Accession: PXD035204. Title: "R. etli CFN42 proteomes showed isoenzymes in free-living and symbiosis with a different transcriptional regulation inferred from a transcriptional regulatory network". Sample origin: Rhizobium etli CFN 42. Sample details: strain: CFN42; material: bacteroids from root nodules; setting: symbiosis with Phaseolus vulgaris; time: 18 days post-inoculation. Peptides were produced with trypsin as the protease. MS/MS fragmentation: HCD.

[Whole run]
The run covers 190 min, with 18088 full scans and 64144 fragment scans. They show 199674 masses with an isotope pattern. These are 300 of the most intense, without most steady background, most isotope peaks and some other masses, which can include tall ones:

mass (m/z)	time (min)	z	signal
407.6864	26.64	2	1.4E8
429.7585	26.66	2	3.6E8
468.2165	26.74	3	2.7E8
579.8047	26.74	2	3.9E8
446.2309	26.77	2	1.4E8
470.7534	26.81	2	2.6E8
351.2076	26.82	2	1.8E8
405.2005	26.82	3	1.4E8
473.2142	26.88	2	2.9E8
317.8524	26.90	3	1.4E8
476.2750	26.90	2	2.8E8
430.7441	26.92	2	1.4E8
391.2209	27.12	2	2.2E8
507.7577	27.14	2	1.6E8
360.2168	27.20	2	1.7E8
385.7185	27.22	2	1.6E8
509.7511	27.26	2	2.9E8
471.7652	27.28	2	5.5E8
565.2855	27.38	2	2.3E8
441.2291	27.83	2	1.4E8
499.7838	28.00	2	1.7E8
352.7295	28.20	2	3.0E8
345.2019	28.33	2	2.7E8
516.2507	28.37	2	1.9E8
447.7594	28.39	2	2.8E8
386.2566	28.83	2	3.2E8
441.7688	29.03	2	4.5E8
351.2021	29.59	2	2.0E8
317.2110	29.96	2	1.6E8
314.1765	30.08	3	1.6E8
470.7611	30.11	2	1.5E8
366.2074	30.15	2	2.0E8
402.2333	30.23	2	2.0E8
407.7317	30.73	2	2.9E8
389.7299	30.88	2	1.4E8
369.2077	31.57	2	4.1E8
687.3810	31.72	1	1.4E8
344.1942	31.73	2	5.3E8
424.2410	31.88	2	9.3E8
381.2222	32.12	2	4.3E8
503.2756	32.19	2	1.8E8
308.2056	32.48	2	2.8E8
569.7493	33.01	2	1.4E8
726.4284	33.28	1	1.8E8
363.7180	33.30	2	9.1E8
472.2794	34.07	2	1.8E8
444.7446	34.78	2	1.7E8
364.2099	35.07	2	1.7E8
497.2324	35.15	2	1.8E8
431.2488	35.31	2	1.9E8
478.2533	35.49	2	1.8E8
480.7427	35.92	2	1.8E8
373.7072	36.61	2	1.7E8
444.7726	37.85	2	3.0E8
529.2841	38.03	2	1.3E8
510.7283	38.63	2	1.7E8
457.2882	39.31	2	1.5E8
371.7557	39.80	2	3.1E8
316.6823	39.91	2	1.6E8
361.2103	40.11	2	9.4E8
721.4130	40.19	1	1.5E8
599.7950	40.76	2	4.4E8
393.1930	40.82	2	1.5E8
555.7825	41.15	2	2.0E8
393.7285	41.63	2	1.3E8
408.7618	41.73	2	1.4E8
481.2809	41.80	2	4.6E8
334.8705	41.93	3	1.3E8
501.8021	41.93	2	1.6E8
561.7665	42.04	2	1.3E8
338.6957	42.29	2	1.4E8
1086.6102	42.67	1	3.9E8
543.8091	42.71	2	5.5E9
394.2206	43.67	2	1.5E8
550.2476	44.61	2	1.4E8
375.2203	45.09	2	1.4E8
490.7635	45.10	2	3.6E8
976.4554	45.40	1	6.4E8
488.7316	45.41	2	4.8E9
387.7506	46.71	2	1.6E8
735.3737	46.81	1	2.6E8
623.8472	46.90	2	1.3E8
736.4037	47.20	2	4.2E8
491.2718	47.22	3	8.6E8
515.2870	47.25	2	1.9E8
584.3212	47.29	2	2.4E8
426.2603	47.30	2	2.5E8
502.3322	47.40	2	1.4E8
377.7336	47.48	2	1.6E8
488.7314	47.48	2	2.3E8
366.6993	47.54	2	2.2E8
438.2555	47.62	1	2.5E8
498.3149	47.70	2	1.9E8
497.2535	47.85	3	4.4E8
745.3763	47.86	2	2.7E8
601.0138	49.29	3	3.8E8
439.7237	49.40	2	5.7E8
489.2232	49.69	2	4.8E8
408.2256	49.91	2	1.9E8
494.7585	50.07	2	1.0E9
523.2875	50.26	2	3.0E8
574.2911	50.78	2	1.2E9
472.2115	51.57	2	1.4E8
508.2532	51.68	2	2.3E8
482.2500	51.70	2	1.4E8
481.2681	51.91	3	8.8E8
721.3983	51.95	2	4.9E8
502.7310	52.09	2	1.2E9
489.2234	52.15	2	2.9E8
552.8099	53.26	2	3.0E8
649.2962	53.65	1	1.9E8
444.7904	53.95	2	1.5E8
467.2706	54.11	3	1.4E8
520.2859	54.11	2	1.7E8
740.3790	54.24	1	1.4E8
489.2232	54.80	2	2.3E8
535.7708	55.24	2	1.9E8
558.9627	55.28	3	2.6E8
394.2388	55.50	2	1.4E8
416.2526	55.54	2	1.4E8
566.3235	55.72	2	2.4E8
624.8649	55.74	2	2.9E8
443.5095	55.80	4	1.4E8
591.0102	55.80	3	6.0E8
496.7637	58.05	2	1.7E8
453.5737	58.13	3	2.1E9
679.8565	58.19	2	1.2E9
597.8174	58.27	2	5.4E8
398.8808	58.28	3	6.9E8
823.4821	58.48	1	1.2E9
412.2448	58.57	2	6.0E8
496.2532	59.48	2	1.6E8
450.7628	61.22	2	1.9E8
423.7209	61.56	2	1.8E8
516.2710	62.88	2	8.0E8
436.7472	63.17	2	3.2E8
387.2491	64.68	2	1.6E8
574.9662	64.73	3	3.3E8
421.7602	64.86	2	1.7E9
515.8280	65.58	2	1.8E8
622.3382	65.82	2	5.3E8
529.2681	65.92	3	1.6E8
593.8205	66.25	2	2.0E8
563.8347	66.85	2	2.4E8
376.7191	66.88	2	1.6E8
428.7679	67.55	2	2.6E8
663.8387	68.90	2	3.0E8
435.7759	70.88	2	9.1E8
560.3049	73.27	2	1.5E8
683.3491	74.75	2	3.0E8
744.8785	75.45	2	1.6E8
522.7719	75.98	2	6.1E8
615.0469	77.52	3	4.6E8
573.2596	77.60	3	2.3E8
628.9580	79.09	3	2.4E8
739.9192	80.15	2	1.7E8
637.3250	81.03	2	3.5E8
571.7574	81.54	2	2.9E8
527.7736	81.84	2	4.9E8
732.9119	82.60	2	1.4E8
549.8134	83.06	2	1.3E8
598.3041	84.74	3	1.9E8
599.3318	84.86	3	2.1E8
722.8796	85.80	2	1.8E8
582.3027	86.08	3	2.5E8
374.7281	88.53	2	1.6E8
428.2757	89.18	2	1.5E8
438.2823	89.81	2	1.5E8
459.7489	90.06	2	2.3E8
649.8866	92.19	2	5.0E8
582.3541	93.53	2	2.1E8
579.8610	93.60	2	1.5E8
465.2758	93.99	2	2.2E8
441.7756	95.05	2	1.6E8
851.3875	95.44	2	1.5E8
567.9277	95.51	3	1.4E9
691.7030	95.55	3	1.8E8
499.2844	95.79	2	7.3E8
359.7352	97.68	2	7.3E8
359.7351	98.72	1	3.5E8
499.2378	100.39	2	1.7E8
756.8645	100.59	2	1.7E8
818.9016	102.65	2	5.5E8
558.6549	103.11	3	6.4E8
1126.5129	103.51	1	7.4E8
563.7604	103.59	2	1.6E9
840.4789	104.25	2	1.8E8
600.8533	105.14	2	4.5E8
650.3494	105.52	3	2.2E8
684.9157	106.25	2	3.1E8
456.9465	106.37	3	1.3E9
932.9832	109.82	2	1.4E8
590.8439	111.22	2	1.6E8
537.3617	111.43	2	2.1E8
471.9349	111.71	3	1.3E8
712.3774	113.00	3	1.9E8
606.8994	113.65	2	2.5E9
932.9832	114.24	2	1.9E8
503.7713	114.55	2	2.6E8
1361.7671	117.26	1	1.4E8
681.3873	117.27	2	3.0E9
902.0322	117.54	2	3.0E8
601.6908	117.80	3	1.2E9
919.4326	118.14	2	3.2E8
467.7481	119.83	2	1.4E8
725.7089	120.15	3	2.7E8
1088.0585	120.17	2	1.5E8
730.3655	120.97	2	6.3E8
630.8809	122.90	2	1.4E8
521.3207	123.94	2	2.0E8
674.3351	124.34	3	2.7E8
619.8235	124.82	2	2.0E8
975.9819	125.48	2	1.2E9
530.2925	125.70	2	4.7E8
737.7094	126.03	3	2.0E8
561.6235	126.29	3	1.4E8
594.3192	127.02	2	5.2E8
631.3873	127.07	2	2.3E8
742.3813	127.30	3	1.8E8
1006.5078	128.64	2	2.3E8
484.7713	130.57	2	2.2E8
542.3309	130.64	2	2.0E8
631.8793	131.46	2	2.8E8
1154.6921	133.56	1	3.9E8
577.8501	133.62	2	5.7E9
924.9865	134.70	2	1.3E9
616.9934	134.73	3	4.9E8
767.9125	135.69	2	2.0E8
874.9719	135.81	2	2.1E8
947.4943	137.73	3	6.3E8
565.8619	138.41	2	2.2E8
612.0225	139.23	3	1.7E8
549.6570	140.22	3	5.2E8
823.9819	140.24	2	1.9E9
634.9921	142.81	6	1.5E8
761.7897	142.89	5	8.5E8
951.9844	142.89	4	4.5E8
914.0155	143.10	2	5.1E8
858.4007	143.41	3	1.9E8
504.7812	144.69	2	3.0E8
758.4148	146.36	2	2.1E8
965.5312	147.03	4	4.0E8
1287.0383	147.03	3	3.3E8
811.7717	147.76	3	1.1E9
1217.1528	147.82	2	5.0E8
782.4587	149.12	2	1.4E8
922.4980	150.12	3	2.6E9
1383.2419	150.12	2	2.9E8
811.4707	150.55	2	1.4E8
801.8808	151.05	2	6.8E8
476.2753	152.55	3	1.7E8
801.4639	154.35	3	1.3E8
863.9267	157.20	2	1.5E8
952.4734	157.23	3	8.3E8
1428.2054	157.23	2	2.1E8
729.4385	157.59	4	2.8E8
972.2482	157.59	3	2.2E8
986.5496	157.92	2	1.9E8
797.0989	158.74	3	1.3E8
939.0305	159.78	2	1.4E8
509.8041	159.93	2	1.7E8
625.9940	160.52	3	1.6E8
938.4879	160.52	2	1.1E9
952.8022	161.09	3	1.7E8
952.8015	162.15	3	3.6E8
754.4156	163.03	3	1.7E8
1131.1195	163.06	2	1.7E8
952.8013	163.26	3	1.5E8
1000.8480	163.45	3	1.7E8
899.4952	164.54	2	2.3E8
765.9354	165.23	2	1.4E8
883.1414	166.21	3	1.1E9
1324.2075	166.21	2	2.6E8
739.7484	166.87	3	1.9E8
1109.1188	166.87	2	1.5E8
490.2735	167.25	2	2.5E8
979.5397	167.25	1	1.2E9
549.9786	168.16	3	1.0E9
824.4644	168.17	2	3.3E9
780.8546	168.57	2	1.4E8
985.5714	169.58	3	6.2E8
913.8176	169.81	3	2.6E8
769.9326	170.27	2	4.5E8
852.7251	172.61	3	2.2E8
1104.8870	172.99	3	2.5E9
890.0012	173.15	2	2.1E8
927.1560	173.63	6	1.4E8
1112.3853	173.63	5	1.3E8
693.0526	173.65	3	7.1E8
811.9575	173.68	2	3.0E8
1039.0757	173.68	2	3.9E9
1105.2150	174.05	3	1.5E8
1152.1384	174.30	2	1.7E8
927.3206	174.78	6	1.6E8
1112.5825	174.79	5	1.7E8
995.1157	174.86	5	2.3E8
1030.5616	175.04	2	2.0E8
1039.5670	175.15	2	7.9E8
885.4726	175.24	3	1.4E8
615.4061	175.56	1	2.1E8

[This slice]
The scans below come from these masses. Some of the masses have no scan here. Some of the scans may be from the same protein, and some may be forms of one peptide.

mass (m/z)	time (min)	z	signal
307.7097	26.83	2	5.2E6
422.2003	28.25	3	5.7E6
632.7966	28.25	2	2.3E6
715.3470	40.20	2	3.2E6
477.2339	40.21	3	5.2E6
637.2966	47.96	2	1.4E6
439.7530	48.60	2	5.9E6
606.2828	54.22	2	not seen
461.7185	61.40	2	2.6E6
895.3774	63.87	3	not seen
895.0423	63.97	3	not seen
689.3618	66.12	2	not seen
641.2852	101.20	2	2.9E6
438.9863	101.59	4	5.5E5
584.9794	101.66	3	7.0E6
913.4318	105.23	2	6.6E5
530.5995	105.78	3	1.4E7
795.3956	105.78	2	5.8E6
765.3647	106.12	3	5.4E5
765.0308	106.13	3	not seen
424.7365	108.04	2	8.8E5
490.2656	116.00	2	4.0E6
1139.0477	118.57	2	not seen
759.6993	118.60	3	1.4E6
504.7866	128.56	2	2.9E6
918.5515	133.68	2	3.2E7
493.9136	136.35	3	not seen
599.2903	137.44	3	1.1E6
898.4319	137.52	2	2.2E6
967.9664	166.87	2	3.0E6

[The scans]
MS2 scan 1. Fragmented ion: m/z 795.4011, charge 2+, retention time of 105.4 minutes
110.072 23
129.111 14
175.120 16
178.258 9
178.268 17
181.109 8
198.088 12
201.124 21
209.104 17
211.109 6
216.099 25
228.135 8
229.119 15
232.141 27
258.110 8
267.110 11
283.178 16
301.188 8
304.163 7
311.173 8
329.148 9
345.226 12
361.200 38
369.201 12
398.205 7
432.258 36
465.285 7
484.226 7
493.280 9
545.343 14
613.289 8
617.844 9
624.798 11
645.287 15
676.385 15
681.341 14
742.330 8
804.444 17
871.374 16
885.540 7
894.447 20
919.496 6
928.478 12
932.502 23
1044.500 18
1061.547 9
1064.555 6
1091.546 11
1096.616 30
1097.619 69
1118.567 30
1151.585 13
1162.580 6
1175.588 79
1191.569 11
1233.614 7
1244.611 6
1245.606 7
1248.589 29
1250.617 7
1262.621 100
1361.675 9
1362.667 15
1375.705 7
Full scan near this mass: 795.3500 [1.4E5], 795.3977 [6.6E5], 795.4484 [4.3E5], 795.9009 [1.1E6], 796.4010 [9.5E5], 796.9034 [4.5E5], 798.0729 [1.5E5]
Likeliest peptide: VQEAAYGLIPEDER [highly likely, 90%]
Annotated peaks:
y1 175.12
b2-NH3 211.11
b2 228.14
y2 304.16
y5 645.29
y8 928.48
y9 1091.55
y10 1162.58
y11 1233.61
y12 1362.67

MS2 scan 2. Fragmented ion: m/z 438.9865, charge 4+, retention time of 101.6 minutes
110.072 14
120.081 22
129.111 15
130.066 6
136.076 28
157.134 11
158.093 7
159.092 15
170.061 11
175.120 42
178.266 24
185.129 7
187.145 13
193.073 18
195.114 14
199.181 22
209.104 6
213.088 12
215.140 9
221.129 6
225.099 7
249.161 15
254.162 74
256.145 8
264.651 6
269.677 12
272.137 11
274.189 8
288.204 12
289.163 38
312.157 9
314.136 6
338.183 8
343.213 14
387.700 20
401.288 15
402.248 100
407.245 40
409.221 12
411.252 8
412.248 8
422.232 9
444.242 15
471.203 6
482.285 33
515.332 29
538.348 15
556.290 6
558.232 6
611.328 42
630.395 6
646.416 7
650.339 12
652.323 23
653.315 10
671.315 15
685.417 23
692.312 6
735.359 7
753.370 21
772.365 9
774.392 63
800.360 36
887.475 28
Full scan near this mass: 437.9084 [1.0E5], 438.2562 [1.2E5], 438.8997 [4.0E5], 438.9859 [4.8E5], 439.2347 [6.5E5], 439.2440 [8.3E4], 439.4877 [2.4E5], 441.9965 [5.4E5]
Likeliest peptide: RPWPDTIIYEAHVR [almost certain, 99%]
Annotated peaks:
immonium H 110.07
immonium Y 136.08
y1-NH3 158.09
immonium W 159.09
y1 175.12
b2 254.16
y2 274.19
int. PDT 314.14
y6²⁺ 387.70
y3 411.25
a3 412.25
b3-H2O 422.23
y7²⁺ 444.24
y4 482.29
y5 611.33
b5 652.32
b6-H2O 735.36
b6 753.37
y6 774.39
y7 887.48
Probable co-eluting peptide: LSHAFDELLNR, 3+, precursor 438.90. Ions: y2 289.16, b3 338.18, y3 402.25, b4 409.22, y4 515.33, b5 556.29, b6 671.32, b7 800.36

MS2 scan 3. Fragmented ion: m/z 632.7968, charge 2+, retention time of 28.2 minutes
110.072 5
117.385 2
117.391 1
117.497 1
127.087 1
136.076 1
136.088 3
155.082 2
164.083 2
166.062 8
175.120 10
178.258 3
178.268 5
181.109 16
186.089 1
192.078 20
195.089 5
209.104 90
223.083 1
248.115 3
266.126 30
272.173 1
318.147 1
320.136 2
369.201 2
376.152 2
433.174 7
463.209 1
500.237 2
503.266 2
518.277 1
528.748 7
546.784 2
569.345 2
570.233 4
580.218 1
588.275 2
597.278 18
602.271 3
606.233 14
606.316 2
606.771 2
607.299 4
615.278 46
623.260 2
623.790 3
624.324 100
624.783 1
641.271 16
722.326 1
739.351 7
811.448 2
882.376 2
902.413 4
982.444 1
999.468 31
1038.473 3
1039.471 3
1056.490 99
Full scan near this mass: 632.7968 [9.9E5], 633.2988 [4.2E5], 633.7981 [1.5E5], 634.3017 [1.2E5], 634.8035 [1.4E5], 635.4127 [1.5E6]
Likeliest peptide: AHGPYDPSAGHR [almost certain, 99%]
Annotated peaks:
immonium H 110.07
int. GP-CO 127.09
immonium Y 136.08
int. GP 155.08
y1 175.12
a2 181.11
int. HG 195.09
b2 209.10
b3-H2O 248.12
b3 266.13
int. GPY 318.15
y3 369.20
int. PYD 376.15
int. GPYD 433.17
y9²⁺ 500.24
y10²⁺ 528.75
y11-H2O²⁺ 588.28
y11²⁺ 597.28
y6-H2O 606.32
y6-NH3 607.30
b6-H2O 623.26
p-H2O²⁺ 623.79
y6 624.32
b6 641.27
y7-NH3 722.33
y7 739.35
y8 902.41
y9-NH3 982.44
y9 999.47
y10-H2O 1038.47
y10-NH3 1039.47
y10 1056.49

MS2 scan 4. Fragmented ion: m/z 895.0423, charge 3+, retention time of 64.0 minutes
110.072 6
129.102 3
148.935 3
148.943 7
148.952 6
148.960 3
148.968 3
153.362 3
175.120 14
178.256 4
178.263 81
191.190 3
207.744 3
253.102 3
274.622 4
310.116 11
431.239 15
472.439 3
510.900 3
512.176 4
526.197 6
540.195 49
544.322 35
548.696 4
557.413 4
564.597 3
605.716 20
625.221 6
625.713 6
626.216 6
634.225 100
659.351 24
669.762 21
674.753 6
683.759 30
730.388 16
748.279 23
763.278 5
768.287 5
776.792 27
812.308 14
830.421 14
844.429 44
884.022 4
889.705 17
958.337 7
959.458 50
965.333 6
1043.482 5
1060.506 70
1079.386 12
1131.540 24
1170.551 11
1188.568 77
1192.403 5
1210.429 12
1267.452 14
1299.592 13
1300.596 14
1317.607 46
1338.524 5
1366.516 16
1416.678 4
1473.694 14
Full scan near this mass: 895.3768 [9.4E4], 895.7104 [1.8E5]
Likeliest peptide: DGHSDNHSDNMGVEGATDNADINAAR [almost certain, 99%]
Annotated peaks:
immonium H 110.07
y1 175.12
b3 310.12
y4 431.24
b5 512.18
b10²⁺ 540.20
y5 544.32
b11²⁺ 605.72
b12-H2O²⁺ 625.22
b12-NH3²⁺ 625.71
b6 626.22
b12²⁺ 634.23
y6 659.35
b13-H2O²⁺ 674.75
b13²⁺ 683.76
y7 730.39
b14²⁺ 748.28
b7 763.28
b15-NH3²⁺ 768.29
b15²⁺ 776.79
b16²⁺ 812.31
y8 844.43
y9 959.46
b9 965.33
y10-NH3 1043.48
y10 1060.51
b10 1079.39
y11 1131.54
y12-H2O 1170.55
y12 1188.57
b11-H2O 1192.40
b11 1210.43
b12 1267.45
y13-H2O 1299.59
y13-H2O+i 1300.60
y13 1317.61
a13 1338.52
b13 1366.52
y14 1416.68
y15 1473.69

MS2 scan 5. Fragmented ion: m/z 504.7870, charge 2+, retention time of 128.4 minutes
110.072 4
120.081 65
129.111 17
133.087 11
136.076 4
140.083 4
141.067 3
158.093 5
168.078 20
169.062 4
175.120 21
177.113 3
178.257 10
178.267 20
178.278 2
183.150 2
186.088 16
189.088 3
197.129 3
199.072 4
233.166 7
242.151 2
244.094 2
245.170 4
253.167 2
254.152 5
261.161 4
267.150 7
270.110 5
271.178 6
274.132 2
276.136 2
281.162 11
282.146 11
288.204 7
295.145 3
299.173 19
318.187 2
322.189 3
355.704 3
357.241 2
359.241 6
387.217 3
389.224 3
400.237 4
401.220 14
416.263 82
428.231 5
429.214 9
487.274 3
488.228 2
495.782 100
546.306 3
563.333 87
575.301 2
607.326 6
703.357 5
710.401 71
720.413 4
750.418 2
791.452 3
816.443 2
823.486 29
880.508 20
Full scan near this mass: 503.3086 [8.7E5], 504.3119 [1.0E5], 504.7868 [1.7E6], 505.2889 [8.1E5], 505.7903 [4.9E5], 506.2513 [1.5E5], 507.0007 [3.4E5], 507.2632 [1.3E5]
Likeliest peptide: QGLFFGAIR [almost certain, 99%]
Annotated peaks:
immonium F 120.08
a2 158.09
b2-H2O 168.08
b2-NH3 169.06
y1 175.12
b2 186.09
int. LF-CO 233.17
int. GAI 242.15
int. LF 261.16
int. FF-CO 267.15
a3 271.18
int. FGA 276.14
b3-H2O 281.16
b3-NH3 282.15
y2 288.20
int. FF 295.15
b3 299.17
y6²⁺ 355.70
y3 359.24
y4 416.26
b4-H2O 428.23
b4-NH3 429.21
p-H2O²⁺ 495.78
y5-NH3 546.31
y5 563.33
b5-H2O 575.30
b7-H2O 703.36
y6 710.40
b8-H2O 816.44
y7 823.49
y8 880.51

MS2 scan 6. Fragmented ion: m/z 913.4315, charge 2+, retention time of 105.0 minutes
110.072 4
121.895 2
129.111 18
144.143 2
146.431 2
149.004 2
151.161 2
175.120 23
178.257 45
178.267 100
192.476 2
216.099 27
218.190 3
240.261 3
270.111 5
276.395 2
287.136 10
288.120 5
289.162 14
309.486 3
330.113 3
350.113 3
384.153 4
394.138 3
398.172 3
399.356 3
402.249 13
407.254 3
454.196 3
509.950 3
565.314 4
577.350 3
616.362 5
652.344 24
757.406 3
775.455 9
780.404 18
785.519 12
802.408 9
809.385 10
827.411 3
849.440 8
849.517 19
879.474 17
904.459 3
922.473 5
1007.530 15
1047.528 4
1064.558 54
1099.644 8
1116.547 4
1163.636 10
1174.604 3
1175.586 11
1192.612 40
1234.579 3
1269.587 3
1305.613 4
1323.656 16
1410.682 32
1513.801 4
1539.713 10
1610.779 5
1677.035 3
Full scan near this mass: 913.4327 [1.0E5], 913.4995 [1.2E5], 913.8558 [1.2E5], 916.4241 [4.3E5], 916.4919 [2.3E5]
Likeliest peptide: SQAESMQGQVQSYLNR [almost certain, 99%]
Annotated peaks:
y1 175.12
b2 216.10
b3-NH3 270.11
b3 287.14
int. AES 288.12
y2 289.16
b4-H2O 398.17
y3 402.25
y4 565.31
y5 652.34
y6 780.40
y7 879.47
y8 1007.53
y9-NH3 1047.53
y9 1064.56
y10-H2O 1174.60
y10-NH3 1175.59
y10 1192.61
y11 1323.66
y12 1410.68
y13 1539.71
y14 1610.78

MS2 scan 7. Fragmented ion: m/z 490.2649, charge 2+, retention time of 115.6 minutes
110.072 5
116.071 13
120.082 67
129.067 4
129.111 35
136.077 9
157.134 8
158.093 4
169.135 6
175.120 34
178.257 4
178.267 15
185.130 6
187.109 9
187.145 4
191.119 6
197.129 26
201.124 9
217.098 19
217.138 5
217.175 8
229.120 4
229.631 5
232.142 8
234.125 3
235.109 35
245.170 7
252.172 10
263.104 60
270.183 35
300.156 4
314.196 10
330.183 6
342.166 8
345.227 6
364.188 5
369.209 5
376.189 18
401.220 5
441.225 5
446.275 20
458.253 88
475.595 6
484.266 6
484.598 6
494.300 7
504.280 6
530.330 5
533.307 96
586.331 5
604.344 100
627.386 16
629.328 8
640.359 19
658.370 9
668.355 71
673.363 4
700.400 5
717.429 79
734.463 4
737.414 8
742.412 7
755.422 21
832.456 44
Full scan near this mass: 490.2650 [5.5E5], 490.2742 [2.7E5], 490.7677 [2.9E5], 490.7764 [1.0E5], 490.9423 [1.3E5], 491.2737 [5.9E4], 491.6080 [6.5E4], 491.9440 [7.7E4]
Likeliest peptide: FDLASTLGR [almost certain, 99%]
Annotated peaks:
immonium F 120.08
int. LA-CO 157.13
y1-NH3 158.09
y1 175.12
int. LA 185.13
int. DL-CO 201.12
int. DL 229.12
y2 232.14
a2 235.11
b2 263.10
int. DLA 300.16
y3 345.23
b3 376.19
y4 446.28
y5 533.31
y6-H2O 586.33
y6 604.34
y7-NH3 700.40
y7 717.43
y8 832.46

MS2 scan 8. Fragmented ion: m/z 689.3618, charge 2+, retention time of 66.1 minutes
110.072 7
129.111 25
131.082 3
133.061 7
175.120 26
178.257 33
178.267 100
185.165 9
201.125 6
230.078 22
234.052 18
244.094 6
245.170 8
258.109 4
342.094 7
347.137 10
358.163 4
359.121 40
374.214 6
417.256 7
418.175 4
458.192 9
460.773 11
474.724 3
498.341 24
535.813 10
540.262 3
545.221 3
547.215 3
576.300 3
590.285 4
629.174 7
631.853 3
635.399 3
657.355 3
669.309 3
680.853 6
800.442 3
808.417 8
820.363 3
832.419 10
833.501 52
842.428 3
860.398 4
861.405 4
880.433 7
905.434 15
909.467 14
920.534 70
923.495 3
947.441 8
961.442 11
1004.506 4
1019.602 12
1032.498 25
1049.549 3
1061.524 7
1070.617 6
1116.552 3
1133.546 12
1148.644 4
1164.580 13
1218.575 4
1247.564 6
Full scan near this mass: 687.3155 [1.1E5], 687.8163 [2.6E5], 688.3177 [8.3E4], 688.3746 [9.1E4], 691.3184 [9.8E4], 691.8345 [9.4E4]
Likeliest peptide: DNEVSPTHPLIR [almost certain, 99%]
Annotated peaks:
immonium H 110.07
y1 175.12
b2 230.08
int. NE 244.09
b3-NH3 342.09
b3 359.12
y7²⁺ 417.26
b4 458.19
y8²⁺ 460.77
y4 498.34
b5 545.22
y11²⁺ 631.85
y5 635.40
p-NH3²⁺ 680.85
y7 833.50
y8 920.53
y9 1019.60
y10 1148.64

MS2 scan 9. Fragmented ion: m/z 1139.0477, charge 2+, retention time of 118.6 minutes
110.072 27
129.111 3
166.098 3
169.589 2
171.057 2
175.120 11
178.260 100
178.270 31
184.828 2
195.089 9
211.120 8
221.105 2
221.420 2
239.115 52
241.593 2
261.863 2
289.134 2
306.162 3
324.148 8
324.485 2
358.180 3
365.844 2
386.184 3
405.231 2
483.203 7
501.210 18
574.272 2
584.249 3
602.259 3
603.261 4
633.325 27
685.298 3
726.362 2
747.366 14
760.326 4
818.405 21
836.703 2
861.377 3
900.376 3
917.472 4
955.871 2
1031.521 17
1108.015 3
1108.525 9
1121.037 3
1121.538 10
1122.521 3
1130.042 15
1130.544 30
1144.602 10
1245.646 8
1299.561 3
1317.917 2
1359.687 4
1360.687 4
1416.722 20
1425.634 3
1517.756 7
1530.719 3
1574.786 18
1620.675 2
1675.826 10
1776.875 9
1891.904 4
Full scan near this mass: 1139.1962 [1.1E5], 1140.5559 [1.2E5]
Likeliest peptide: HTFDTTGTGNTLNVANPMVMR [almost certain, 99%]
Annotated peaks:
immonium H 110.07
y1 175.12
a2 211.12
b2-H2O 221.11
b2 239.12
y2-NH3 289.13
y2 306.16
b3 386.18
y3 405.23
b4-H2O 483.20
b4 501.21
b5-H2O 584.25
b5 602.26
y5 633.33
b6-H2O 685.30
y6 747.37
b7 760.33
y7 818.41
b8 861.38
b9-H2O 900.38
y8 917.47
y9 1031.52
p-H2O²⁺ 1130.04
p-NH3²⁺ 1130.54
y10 1144.60
y11 1245.65
y12 1359.69
y12+i 1360.69
y13 1416.72
y14 1517.76
b15 1530.72
y15 1574.79
y16 1675.83
y17 1776.88
y18 1891.90

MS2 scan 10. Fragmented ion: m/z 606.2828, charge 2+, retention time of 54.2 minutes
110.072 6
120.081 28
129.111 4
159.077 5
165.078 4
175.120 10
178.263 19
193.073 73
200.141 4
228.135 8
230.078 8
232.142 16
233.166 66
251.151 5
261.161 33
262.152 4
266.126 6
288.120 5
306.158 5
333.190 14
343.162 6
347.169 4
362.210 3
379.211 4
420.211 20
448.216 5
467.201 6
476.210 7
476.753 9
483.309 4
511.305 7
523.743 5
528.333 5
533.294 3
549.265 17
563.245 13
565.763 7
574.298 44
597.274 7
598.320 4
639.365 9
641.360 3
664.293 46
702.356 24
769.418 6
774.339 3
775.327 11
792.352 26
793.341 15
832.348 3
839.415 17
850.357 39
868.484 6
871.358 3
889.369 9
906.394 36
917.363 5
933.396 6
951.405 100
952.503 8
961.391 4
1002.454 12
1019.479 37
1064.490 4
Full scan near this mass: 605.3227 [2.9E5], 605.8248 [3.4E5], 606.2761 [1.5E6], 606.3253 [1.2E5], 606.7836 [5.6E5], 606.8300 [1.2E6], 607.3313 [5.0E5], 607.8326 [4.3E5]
Likeliest peptide: FLTGETSEDGR [almost certain, 99%]
Annotated peaks:
immonium F 120.08
int. TG 159.08
y1 175.12
y2 232.14
a2 233.17
b2 261.16
int. TGE 288.12
y3 347.17
b3 362.21
y9-H2O²⁺ 467.20
y4 476.21
y10-H2O²⁺ 523.74
y5 563.25
p-H2O²⁺ 597.27
y6 664.29
y7-H2O 775.33
y7 793.34
y8-H2O 832.35
y8 850.36
y9-H2O 933.40
y9 951.41
y10 1064.49
Probable co-eluting peptide: FLLHQPSGGTR, 2+, precursor 606.83. Ions: y3 333.19, b4 511.31, y6 574.30, b5 639.37, y7 702.36, y8 839.42, y9 952.50

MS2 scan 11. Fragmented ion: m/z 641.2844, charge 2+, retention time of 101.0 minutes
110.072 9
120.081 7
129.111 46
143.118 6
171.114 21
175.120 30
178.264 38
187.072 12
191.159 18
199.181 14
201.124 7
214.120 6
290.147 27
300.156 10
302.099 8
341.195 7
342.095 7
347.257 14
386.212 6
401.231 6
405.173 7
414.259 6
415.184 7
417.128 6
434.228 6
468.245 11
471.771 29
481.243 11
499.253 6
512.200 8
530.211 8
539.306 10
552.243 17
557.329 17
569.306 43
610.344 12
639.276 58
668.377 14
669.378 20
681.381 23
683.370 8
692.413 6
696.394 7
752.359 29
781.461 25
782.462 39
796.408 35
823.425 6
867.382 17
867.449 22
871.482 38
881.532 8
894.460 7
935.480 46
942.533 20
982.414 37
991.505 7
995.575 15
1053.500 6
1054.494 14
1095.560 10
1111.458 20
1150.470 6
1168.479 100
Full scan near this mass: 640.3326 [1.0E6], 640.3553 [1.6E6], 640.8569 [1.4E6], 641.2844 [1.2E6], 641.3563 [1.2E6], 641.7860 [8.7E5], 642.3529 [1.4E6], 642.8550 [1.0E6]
Likeliest peptide: IGEDDLSFDDR [almost certain, 99%]
Annotated peaks:
immonium F 120.08
a2 143.12
b2 171.11
y1 175.12
y2 290.15
b3 300.16
int. GED 302.10
y3 405.17
b4 415.18
int. GEDD 417.13
b5-H2O 512.20
b5 530.21
y4 552.24
y5 639.28
y6 752.36
y7 867.38
y8 982.41
y9 1111.46
y10-H2O 1150.47
y10 1168.48
Probable co-eluting peptide: EGVNVLVPAPER, 2+, precursor 640.36. Ions: b2 187.07, b5 499.25, y5 569.31, y6 668.38, y7 781.46

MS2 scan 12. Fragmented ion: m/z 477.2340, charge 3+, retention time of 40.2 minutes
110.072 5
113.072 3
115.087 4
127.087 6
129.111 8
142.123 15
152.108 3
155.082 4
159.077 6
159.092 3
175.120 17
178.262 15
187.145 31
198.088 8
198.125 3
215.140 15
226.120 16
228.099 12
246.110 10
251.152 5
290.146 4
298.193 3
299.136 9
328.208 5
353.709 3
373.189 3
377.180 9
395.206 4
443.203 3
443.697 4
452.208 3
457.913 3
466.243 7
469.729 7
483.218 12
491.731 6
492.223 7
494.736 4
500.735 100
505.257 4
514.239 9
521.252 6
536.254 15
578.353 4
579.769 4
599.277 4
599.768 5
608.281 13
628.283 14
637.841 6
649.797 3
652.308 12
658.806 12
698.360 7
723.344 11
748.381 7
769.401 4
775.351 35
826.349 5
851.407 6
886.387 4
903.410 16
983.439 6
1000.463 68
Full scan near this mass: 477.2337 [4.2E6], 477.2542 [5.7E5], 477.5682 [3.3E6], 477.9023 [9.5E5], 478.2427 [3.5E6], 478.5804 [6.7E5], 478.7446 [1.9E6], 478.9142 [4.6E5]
Likeliest peptide: ITGSAPQFNHSDR [almost certain, 99%]
Annotated peaks:
immonium H 110.07
int. TG 159.08
y1 175.12
a2 187.15
int. PQ-CO 198.13
b2 215.14
int. PQ 226.12
int. TGS-H2O 228.10
int. TGS 246.11
y2 290.15
int. PQF 373.19
y3 377.18
y7-H2O²⁺ 443.20
y7-NH3²⁺ 443.70
y7²⁺ 452.21
y8-H2O²⁺ 491.73
y8-NH3²⁺ 492.22
y8²⁺ 500.74
y4 514.24
y9²⁺ 536.25
y10²⁺ 579.77
y11-H2O²⁺ 599.28
y11-NH3²⁺ 599.77
y11²⁺ 608.28
y5 628.28
y12-H2O²⁺ 649.80
y12²⁺ 658.81
y6 775.35
y7-NH3 886.39
y7 903.41
y8-NH3 983.44
y8 1000.46

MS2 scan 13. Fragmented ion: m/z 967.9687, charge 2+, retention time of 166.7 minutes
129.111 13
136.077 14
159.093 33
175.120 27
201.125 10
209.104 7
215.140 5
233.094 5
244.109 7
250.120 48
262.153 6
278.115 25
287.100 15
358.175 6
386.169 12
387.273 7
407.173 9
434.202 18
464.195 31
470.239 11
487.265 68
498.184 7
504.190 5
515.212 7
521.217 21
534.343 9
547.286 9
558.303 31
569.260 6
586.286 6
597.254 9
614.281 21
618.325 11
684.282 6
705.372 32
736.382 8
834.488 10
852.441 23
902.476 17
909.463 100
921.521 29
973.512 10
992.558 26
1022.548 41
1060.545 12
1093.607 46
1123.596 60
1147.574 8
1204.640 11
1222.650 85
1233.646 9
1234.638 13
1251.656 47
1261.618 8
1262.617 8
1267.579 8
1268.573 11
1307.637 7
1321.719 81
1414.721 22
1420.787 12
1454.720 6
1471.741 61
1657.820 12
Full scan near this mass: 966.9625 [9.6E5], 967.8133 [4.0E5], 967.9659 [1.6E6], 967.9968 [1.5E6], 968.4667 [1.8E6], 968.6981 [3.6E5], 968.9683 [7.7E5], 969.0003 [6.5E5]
Likeliest peptide: NYWGYQTLGFFAPQSR [almost certain, 99%]
Annotated peaks:
immonium Y 136.08
immonium W 159.09
y1 175.12
int. TL 215.14
int. WG 244.11
a2 250.12
y2 262.15
b2 278.12
int. YWG 407.17
b3 464.20
y4-NH3 470.24
y4 487.27
b4-NH3 504.19
b4 521.22
y5 558.30
b5 684.28
y6 705.37
y7 852.44
y8 909.46
y9 1022.55
y10 1123.60
y11-H2O 1233.65
y11-NH3 1234.64
y11 1251.66
y12 1414.72
y13-NH3 1454.72
y13 1471.74
y14 1657.82

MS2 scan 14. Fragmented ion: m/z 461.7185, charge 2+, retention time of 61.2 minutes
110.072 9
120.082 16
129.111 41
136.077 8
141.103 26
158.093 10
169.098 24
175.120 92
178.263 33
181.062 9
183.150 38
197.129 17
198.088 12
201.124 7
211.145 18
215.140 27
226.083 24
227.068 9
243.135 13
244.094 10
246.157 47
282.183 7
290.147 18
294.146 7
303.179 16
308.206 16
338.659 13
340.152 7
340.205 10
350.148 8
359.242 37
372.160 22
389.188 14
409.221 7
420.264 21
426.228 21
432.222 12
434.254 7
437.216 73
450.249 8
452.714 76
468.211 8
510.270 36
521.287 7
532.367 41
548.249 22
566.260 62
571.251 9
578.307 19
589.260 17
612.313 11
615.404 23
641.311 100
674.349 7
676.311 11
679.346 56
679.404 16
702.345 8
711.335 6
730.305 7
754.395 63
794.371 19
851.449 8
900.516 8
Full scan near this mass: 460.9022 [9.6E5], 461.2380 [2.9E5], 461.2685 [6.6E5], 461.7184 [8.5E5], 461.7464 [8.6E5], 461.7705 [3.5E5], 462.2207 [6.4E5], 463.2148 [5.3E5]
Likeliest peptide: QDLEFDR [almost certain, 99%]
Annotated peaks:
immonium F 120.08
y1-NH3 158.09
y1 175.12
b2-H2O 226.08
b2-NH3 227.07
b2 244.09
y2 290.15
b3-NH3 340.15
y3 437.22
p-H2O²⁺ 452.71
b4-H2O 468.21
y4-H2O 548.25
y4 566.26
y5 679.35
b6-H2O 730.31
y6 794.37
Probable co-eluting peptide: APIMTAYR, 2+, precursor 461.75. Ions: b2 169.10, b3 282.18, y3 409.22, y4 510.27, y5 641.31, y6 754.40, y7 851.45

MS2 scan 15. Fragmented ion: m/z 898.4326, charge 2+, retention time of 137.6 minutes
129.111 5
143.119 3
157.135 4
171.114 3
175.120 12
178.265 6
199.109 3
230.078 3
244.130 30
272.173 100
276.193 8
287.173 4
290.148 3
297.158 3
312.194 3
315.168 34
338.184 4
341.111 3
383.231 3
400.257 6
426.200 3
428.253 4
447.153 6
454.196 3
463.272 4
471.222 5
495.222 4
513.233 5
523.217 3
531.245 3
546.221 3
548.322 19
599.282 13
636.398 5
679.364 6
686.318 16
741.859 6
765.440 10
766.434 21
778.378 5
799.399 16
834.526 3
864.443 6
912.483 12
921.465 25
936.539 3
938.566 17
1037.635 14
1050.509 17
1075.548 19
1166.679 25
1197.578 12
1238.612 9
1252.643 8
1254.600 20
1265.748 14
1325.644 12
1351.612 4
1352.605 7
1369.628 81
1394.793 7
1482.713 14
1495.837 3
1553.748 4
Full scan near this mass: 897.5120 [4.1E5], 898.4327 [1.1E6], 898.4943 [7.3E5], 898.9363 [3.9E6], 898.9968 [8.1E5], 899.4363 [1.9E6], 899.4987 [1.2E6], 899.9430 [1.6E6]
Likeliest peptide: GLDNASYYILSPDDPR [almost certain, 99%]
Annotated peaks:
a2 143.12
b2 171.11
y1 175.12
y2 272.17
b5-NH3 454.20
b5 471.22
y5 599.28
y6 686.32
y7 799.40
y8 912.48
y9 1075.55
b11 1197.58
y10 1238.61
y11 1325.64

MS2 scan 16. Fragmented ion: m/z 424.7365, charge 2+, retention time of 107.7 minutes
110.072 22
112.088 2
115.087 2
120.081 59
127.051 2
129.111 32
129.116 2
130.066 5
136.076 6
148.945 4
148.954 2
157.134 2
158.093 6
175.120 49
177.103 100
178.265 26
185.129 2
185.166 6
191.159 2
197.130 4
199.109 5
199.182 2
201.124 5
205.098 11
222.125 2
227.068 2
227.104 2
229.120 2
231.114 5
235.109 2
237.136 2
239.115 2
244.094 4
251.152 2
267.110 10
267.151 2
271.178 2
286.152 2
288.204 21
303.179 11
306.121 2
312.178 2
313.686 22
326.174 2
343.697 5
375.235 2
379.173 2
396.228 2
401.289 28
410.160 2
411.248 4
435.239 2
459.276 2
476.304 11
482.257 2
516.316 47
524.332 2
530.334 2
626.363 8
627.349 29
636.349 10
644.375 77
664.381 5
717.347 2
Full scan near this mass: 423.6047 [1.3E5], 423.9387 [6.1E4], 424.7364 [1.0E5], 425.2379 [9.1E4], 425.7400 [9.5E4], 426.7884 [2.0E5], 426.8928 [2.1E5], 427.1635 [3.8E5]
Likeliest peptide: GFQDLLR [highly likely, 95%]
Annotated peaks:
immonium R-NH3 112.09
immonium F 120.08
y1-NH3 158.09
y1 175.12
a2 177.10
int. DL-CO 201.12
b2 205.10
int. DL 229.12
int. QD 244.09
y2-NH3 271.18
y2 288.20
y5-H2O²⁺ 313.69
y6²⁺ 396.23
y3 401.29
y4 516.32
y5-H2O 626.36
y5-NH3 627.35
y5 644.38

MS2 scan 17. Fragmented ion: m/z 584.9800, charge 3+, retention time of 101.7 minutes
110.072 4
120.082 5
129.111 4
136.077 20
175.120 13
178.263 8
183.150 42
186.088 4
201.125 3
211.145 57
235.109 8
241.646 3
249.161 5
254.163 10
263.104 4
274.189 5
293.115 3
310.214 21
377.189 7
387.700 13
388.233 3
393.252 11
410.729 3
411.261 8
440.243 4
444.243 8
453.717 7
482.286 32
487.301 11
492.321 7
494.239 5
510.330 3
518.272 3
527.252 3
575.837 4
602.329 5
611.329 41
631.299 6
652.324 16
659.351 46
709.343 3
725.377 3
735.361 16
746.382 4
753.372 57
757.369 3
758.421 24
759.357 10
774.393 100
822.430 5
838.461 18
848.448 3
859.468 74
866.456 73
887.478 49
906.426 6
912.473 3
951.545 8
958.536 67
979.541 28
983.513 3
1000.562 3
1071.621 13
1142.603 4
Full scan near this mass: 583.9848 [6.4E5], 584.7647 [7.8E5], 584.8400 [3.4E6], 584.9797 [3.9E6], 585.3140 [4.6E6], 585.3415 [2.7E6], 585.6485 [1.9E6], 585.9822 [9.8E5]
Same neutral mass as scan 2, at another charge and at about the same time. Recurring here: that scan's y1, y2, y4, y5, y6, y6²⁺, y7 and y7²⁺.
Likeliest peptide: RPWPDTIIYEAHVR [almost certain, 99%]
Annotated peaks:
immonium H 110.07
immonium Y 136.08
y1 175.12
y4²⁺ 241.65
b2 254.16
y2 274.19
int. YE 293.12
b6²⁺ 377.19
y6²⁺ 387.70
b3 440.24
y7²⁺ 444.24
y4 482.29
y5 611.33
b5 652.32
a6 725.38
b6-H2O 735.36
b6 753.37
y6-NH3 757.37
y6 774.39
a7 838.46
b7-H2O 848.45
b7 866.46
y7 887.48
a8 951.55
b8 979.54
y8 1000.56
b9 1142.60

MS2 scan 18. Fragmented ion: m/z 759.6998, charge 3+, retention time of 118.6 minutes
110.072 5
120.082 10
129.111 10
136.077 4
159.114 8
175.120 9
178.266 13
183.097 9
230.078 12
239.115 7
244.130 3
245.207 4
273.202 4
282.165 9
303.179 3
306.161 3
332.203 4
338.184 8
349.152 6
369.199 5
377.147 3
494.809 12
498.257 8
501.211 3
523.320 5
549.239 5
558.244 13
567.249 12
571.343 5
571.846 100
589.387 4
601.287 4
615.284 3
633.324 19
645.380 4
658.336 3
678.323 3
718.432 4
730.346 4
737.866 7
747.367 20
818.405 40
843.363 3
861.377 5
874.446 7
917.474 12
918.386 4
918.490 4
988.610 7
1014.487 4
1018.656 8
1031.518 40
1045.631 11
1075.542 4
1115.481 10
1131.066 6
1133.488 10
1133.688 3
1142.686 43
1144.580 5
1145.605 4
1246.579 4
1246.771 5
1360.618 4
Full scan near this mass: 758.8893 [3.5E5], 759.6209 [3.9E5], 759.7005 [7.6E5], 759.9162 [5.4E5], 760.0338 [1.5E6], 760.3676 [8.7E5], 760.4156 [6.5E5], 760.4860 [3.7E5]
Same neutral mass as scan 9, in a different charge state and at about the same time. Shared peaks include scan 9's b8, y1, y2, y5, y6, y7, y8 and y9.
Likeliest peptide: HTFDTTGTGNTLNVANPMVMR [almost certain, 99%]
Annotated peaks:
immonium H 110.07
immonium F 120.08
y1 175.12
b2 239.12
y2 306.16
b4 501.21
b11-H2O²⁺ 558.24
b11²⁺ 567.25
b12-NH3²⁺ 615.28
y5 633.32
b14²⁺ 730.35
y6 747.37
y7 818.41
b8-H2O 843.36
b8 861.38
y8 917.47
y9-NH3 1014.49
y9 1031.52
b11-H2O 1115.48
b11 1133.49
b12 1246.58
b13 1360.62

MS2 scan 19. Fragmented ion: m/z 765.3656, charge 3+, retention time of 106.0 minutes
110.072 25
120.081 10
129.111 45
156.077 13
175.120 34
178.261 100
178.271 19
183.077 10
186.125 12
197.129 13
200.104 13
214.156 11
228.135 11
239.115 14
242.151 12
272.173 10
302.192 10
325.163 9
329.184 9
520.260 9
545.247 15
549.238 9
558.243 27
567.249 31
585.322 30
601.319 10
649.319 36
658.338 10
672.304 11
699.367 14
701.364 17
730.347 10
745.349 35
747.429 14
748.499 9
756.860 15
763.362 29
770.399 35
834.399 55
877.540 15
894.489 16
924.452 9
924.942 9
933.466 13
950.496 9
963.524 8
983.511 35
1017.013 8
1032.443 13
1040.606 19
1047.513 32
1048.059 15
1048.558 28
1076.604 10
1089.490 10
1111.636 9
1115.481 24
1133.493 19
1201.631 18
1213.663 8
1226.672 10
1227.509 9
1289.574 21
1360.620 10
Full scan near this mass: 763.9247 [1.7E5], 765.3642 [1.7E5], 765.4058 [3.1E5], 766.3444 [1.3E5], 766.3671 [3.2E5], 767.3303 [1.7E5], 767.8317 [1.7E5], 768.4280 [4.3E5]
Likeliest peptide: HTFDTTGTGNTLNVANPM(ox)VMR via the M+1 peak [about even, 50%]; HTFDTTGTGNTLNVANPMVM(ox)R via the M+1 peak [less likely, 35%]
Annotated peaks, taking the likeliest candidate:
immonium H 110.07
immonium F 120.08
y1 175.12
b2 239.12
y5²⁺ 325.16
int. NTL 329.18
b11-H2O²⁺ 558.24
b11²⁺ 567.25
y5-CH4SO 585.32
y5 649.32
b13-NH3²⁺ 672.30
y6-CH4SO 699.37
b14²⁺ 730.35
b15-H2O²⁺ 756.86
y6 763.36
y7-CH4SO 770.40
y7 834.40
y8 933.47
y9-CH4SO 983.51
b10 1032.44
y9 1047.51
b11-H2O 1115.48
b11 1133.49
b13 1360.62

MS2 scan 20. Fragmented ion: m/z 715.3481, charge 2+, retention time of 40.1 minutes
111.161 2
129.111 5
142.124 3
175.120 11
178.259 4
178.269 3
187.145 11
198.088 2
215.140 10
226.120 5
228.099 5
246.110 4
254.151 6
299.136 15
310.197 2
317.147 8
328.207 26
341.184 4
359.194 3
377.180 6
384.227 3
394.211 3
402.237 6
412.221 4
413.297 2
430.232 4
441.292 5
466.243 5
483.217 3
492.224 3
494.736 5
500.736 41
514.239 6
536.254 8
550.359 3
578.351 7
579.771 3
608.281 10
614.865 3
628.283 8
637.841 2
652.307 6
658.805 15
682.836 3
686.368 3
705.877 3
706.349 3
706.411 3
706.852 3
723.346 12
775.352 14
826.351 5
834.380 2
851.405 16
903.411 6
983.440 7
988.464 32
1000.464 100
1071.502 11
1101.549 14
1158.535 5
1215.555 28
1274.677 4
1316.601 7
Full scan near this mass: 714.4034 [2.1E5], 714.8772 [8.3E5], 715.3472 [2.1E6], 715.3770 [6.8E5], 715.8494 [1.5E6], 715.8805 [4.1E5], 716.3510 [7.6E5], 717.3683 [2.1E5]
The same neutral mass as scan 12, at another charge and at about the same time. The peaks in common include scan 12's y6, y7, y8, y8²⁺, y9²⁺, y10²⁺, y11²⁺ and y12²⁺.
Likeliest peptide: ITGSAPQFNHSDR [almost certain, 99%]
Annotated peaks:
y1 175.12
a2 187.15
b2 215.14
int. PQ 226.12
int. TGS-H2O 228.10
int. TGS 246.11
b3-H2O 254.15
int. TGSA 317.15
b4-H2O 341.18
b4 359.19
y3 377.18
a5 402.24
b5-H2O 412.22
b5 430.23
y8-NH3²⁺ 492.22
y8²⁺ 500.74
y4 514.24
y9²⁺ 536.25
y10²⁺ 579.77
y11²⁺ 608.28
y5 628.28
y12²⁺ 658.81
p-H2O²⁺ 706.35
p-H2O²⁺+i 706.85
y6 775.35
y7 903.41
y8-NH3 983.44
y8 1000.46
y9 1071.50
y10 1158.54
y11 1215.56
y12 1316.60

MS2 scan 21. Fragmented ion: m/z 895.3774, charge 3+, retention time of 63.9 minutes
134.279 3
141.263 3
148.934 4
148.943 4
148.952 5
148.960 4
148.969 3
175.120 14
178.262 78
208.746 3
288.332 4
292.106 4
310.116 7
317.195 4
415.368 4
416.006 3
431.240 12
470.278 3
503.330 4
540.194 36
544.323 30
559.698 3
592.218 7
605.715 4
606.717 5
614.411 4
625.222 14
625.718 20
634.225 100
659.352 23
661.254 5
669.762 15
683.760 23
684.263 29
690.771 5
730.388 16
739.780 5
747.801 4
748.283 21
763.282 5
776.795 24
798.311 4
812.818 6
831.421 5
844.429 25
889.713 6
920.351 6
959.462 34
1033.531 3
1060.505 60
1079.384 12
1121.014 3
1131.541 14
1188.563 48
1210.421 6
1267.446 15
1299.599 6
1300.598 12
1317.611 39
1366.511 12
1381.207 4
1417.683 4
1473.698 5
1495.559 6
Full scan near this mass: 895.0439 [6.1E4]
Likeliest peptide: DGHSDNHSDNMGVEGATDNADINAAR via the M+1 peak [almost certain, 99%]
Annotated peaks:
y1 175.12
b3-H2O 292.11
b3 310.12
y3 317.20
y4 431.24
b10²⁺ 540.19
y5 544.32
b11²⁺ 605.72
b12-H2O²⁺ 625.22
b12-NH3²⁺ 625.72
b12²⁺ 634.23
y6 659.35
b13²⁺ 683.76
b13²⁺+i 684.26
y7 730.39
b14²⁺ 748.28
b7 763.28
b15²⁺ 776.80
y8 844.43
b18²⁺ 920.35
y9 959.46
y10 1060.51
b10 1079.38
y11 1131.54
y12 1188.56
b11 1210.42
b12 1267.45
y13-H2O 1299.60
y13-H2O+i 1300.60
y13 1317.61
b13 1366.51
y15 1473.70
b14 1495.56

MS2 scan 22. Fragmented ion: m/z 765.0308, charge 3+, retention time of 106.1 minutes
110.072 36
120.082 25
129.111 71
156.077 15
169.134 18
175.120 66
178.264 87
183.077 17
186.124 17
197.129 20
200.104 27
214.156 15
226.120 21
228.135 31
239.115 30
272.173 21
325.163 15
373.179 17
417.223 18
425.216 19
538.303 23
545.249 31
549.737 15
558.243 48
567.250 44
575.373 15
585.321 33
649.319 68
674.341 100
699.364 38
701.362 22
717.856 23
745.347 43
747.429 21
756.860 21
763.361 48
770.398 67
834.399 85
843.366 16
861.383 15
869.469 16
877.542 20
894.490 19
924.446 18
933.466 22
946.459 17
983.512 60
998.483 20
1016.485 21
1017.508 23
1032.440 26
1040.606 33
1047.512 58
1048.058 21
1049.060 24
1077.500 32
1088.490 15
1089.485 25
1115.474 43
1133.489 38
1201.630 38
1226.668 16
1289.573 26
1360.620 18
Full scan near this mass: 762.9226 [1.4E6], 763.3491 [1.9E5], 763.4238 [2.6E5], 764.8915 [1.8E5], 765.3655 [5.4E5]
Relative to scan 9, the neutral mass is about 15.99 Da heavier. Shared peaks include that scan's b2, b8 and y1. Shifted by that mass: that scan's y5 to 649.32, y6 to 763.36, y7 to 834.40, y8 to 933.47, y9 to 1047.51.
Likeliest peptide: HTFDTTGTGNTLNVANPM(ox)VMR [about even, 60%]; HTFDTTGTGNTLNVANPMVM(ox)R [about even, 40%]
Annotated peaks, taking the likeliest candidate:
immonium H 110.07
immonium F 120.08
y1 175.12
b2 239.12
y5²⁺ 325.16
b11-H2O²⁺ 558.24
b11²⁺ 567.25
y5-CH4SO 585.32
y5 649.32
y6-CH4SO 699.36
b15-H2O²⁺ 756.86
y6 763.36
y7-CH4SO 770.40
y7 834.40
b8-H2O 843.37
b8 861.38
y8-CH4SO 869.47
y8 933.47
y9-CH4SO 983.51
b10 1032.44
y9 1047.51
b11-H2O 1115.47
b11 1133.49
b13 1360.62

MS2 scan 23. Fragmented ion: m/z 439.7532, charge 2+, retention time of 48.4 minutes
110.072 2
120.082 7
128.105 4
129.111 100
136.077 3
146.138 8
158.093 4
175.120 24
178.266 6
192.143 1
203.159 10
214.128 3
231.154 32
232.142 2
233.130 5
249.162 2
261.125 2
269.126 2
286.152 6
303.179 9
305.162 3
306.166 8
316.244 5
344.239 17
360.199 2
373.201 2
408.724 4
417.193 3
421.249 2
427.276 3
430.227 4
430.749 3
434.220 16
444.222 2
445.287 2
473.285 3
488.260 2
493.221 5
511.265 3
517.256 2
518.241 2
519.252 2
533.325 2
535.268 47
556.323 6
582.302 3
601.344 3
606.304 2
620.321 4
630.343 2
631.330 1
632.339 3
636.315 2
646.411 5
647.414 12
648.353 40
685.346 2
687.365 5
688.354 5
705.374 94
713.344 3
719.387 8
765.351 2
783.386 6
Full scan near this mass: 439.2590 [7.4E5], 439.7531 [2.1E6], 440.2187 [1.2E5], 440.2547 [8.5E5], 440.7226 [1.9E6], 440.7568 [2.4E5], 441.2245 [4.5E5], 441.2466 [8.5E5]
Likeliest peptide: LYLQNAR via the M+1 peak [more likely than not, 70%]
Annotated peaks:
immonium Y 136.08
y1-NH3 158.09
y1 175.12
a2 249.16
y3 360.20
y4 488.26
y5 601.34
b5 632.34

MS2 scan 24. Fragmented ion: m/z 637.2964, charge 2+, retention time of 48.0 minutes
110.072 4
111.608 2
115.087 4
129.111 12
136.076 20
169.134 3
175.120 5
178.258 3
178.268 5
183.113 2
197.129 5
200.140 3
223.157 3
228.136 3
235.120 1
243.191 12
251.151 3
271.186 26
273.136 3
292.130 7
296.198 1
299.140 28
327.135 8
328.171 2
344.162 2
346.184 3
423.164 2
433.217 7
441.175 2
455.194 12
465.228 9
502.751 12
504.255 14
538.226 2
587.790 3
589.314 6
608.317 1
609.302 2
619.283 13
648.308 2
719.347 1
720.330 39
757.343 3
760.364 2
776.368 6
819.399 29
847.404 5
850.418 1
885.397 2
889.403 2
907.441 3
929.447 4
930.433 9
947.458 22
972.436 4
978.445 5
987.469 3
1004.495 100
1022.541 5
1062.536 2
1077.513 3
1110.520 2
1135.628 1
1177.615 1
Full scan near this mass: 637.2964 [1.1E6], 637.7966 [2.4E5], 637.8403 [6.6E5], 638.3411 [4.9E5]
Likeliest peptide: YYQVTDASGNR [almost certain, 99%]
Annotated peaks:
immonium Y 136.08
y1 175.12
int. QV-CO 200.14
int. QV 228.14
int. YQ 292.13
a2 299.14
b2 327.14
y3 346.18
y4 433.22
b3 455.19
y9-H2O²⁺ 465.23
y5 504.26
y6 619.28
y7 720.33
y8 819.40
y9-H2O 929.45
y9-NH3 930.43
y9 947.46
y10 1110.52
Probable co-eluting peptide: VPVMAGAGSNNTR, 2+, precursor 637.32. Ions: b2 197.13, b3 296.20, y6 648.31, y7 719.35, y8 776.37, y9 847.40, y10 978.45, y11 1077.51

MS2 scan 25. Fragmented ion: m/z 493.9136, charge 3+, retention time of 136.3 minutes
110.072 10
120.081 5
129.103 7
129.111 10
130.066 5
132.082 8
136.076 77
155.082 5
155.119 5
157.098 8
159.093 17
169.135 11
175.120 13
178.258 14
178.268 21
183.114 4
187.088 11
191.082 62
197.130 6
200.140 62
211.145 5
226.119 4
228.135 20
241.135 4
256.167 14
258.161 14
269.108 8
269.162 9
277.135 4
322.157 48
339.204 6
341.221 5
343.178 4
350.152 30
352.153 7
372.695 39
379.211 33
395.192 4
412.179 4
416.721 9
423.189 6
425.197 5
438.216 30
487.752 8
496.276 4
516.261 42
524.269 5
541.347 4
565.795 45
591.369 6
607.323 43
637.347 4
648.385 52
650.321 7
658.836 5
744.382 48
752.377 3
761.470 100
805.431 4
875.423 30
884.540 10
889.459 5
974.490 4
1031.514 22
Likeliest peptide: YWVGVMHIDGFR [almost certain, 99%]
Annotated peaks:
immonium H 110.07
immonium F 120.08
int. VG-CO 129.10
immonium Y 136.08
int. VG 157.10
immonium W 159.09
y1 175.12
int. VGV 256.17
int. MH 269.11
a2 322.16
int. WVG 343.18
b2 350.15
y6²⁺ 372.70
y3 379.21
int. GVMH 425.20
y7²⁺ 438.22
y8²⁺ 487.75
y9²⁺ 516.26
y10²⁺ 565.80
y5 607.32
y11-NH3²⁺ 650.32
y11²⁺ 658.84
y6 744.38
y7 875.42
y8 974.49
y9 1031.51

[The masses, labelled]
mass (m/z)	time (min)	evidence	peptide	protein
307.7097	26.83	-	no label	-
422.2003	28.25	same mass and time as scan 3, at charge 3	AHGPYDPSAGHR	glgXe
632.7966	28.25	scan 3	AHGPYDPSAGHR	glgXe
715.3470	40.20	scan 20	ITGSAPQFNHSDR	glgXe
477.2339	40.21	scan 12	ITGSAPQFNHSDR	glgXe
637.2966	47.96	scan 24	YYQVTDASGNR	feuQ
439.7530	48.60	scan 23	LYLQNAR via the M+1 peak (uncertain)	histidine kinase (Q2K1D9), if the peptide is right
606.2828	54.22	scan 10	FLTGETSEDGR	glgXe
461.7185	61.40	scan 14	QDLEFDR	glgXe
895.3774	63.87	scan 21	DGHSDNHSDNMGVEGATDNADINAAR via the M+1 peak	glgXe
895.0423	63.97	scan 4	DGHSDNHSDNMGVEGATDNADINAAR	glgXe
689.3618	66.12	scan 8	DNEVSPTHPLIR	histidine kinase (Q2K1D9)
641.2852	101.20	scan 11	IGEDDLSFDDR	glgXe
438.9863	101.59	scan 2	RPWPDTIIYEAHVR	glgXe
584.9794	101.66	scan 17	RPWPDTIIYEAHVR	glgXe
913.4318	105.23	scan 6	SQAESMQGQVQSYLNR	feuQ
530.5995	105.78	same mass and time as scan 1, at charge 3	VQEAAYGLIPEDER	histidine kinase (Q2K1D9)
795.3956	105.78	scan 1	VQEAAYGLIPEDER	histidine kinase (Q2K1D9)
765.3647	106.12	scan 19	HTFDTTGTGNTLNVANPM(ox)VMR via the M+1 peak (site uncertain)	glgXe
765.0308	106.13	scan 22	HTFDTTGTGNTLNVANPM(ox)VMR (site uncertain)	glgXe
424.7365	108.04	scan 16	GFQDLLR	feuQ
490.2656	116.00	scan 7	FDLASTLGR	glgXe
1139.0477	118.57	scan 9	HTFDTTGTGNTLNVANPMVMR	glgXe
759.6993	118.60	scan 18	HTFDTTGTGNTLNVANPMVMR	glgXe
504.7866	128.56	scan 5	QGLFFGAIR	glgXe
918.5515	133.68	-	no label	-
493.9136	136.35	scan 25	YWVGVMHIDGFR	glgXe
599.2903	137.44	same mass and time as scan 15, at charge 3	GLDNASYYILSPDDPR	glgXe
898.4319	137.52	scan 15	GLDNASYYILSPDDPR	glgXe
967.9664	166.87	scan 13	NYWGYQTLGFFAPQSR	glgXe

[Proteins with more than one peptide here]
- Scans 1 and 8: 2 peptides of histidine kinase (RHE_PC00094, Q2K1D9). These scans cover residues 513-524 and 693-706 of its 1968 residues. Scan 23 may belong here too.
- Scans 2, 3, 4, 5, 7, 9, 10, 11, 12, 13, 14, 15, 17, 18, 19, 20, 21, 22 and 25: 13 peptides of Glycosyl hydrolase (Glycogen debranching) protein (glgXe, Q2K0J8). These scans cover residues 79-90, 120-130, 156-169, 227-242, 289-325, 333-369, 429-441, 478-503 and 580-590 of its 718 residues.
- Scans 6, 16 and 24: 3 peptides of histidine kinase (feuQ, Q2KAP4). These scans cover residues 40-46, 124-134 and 281-296 of its 467 residues.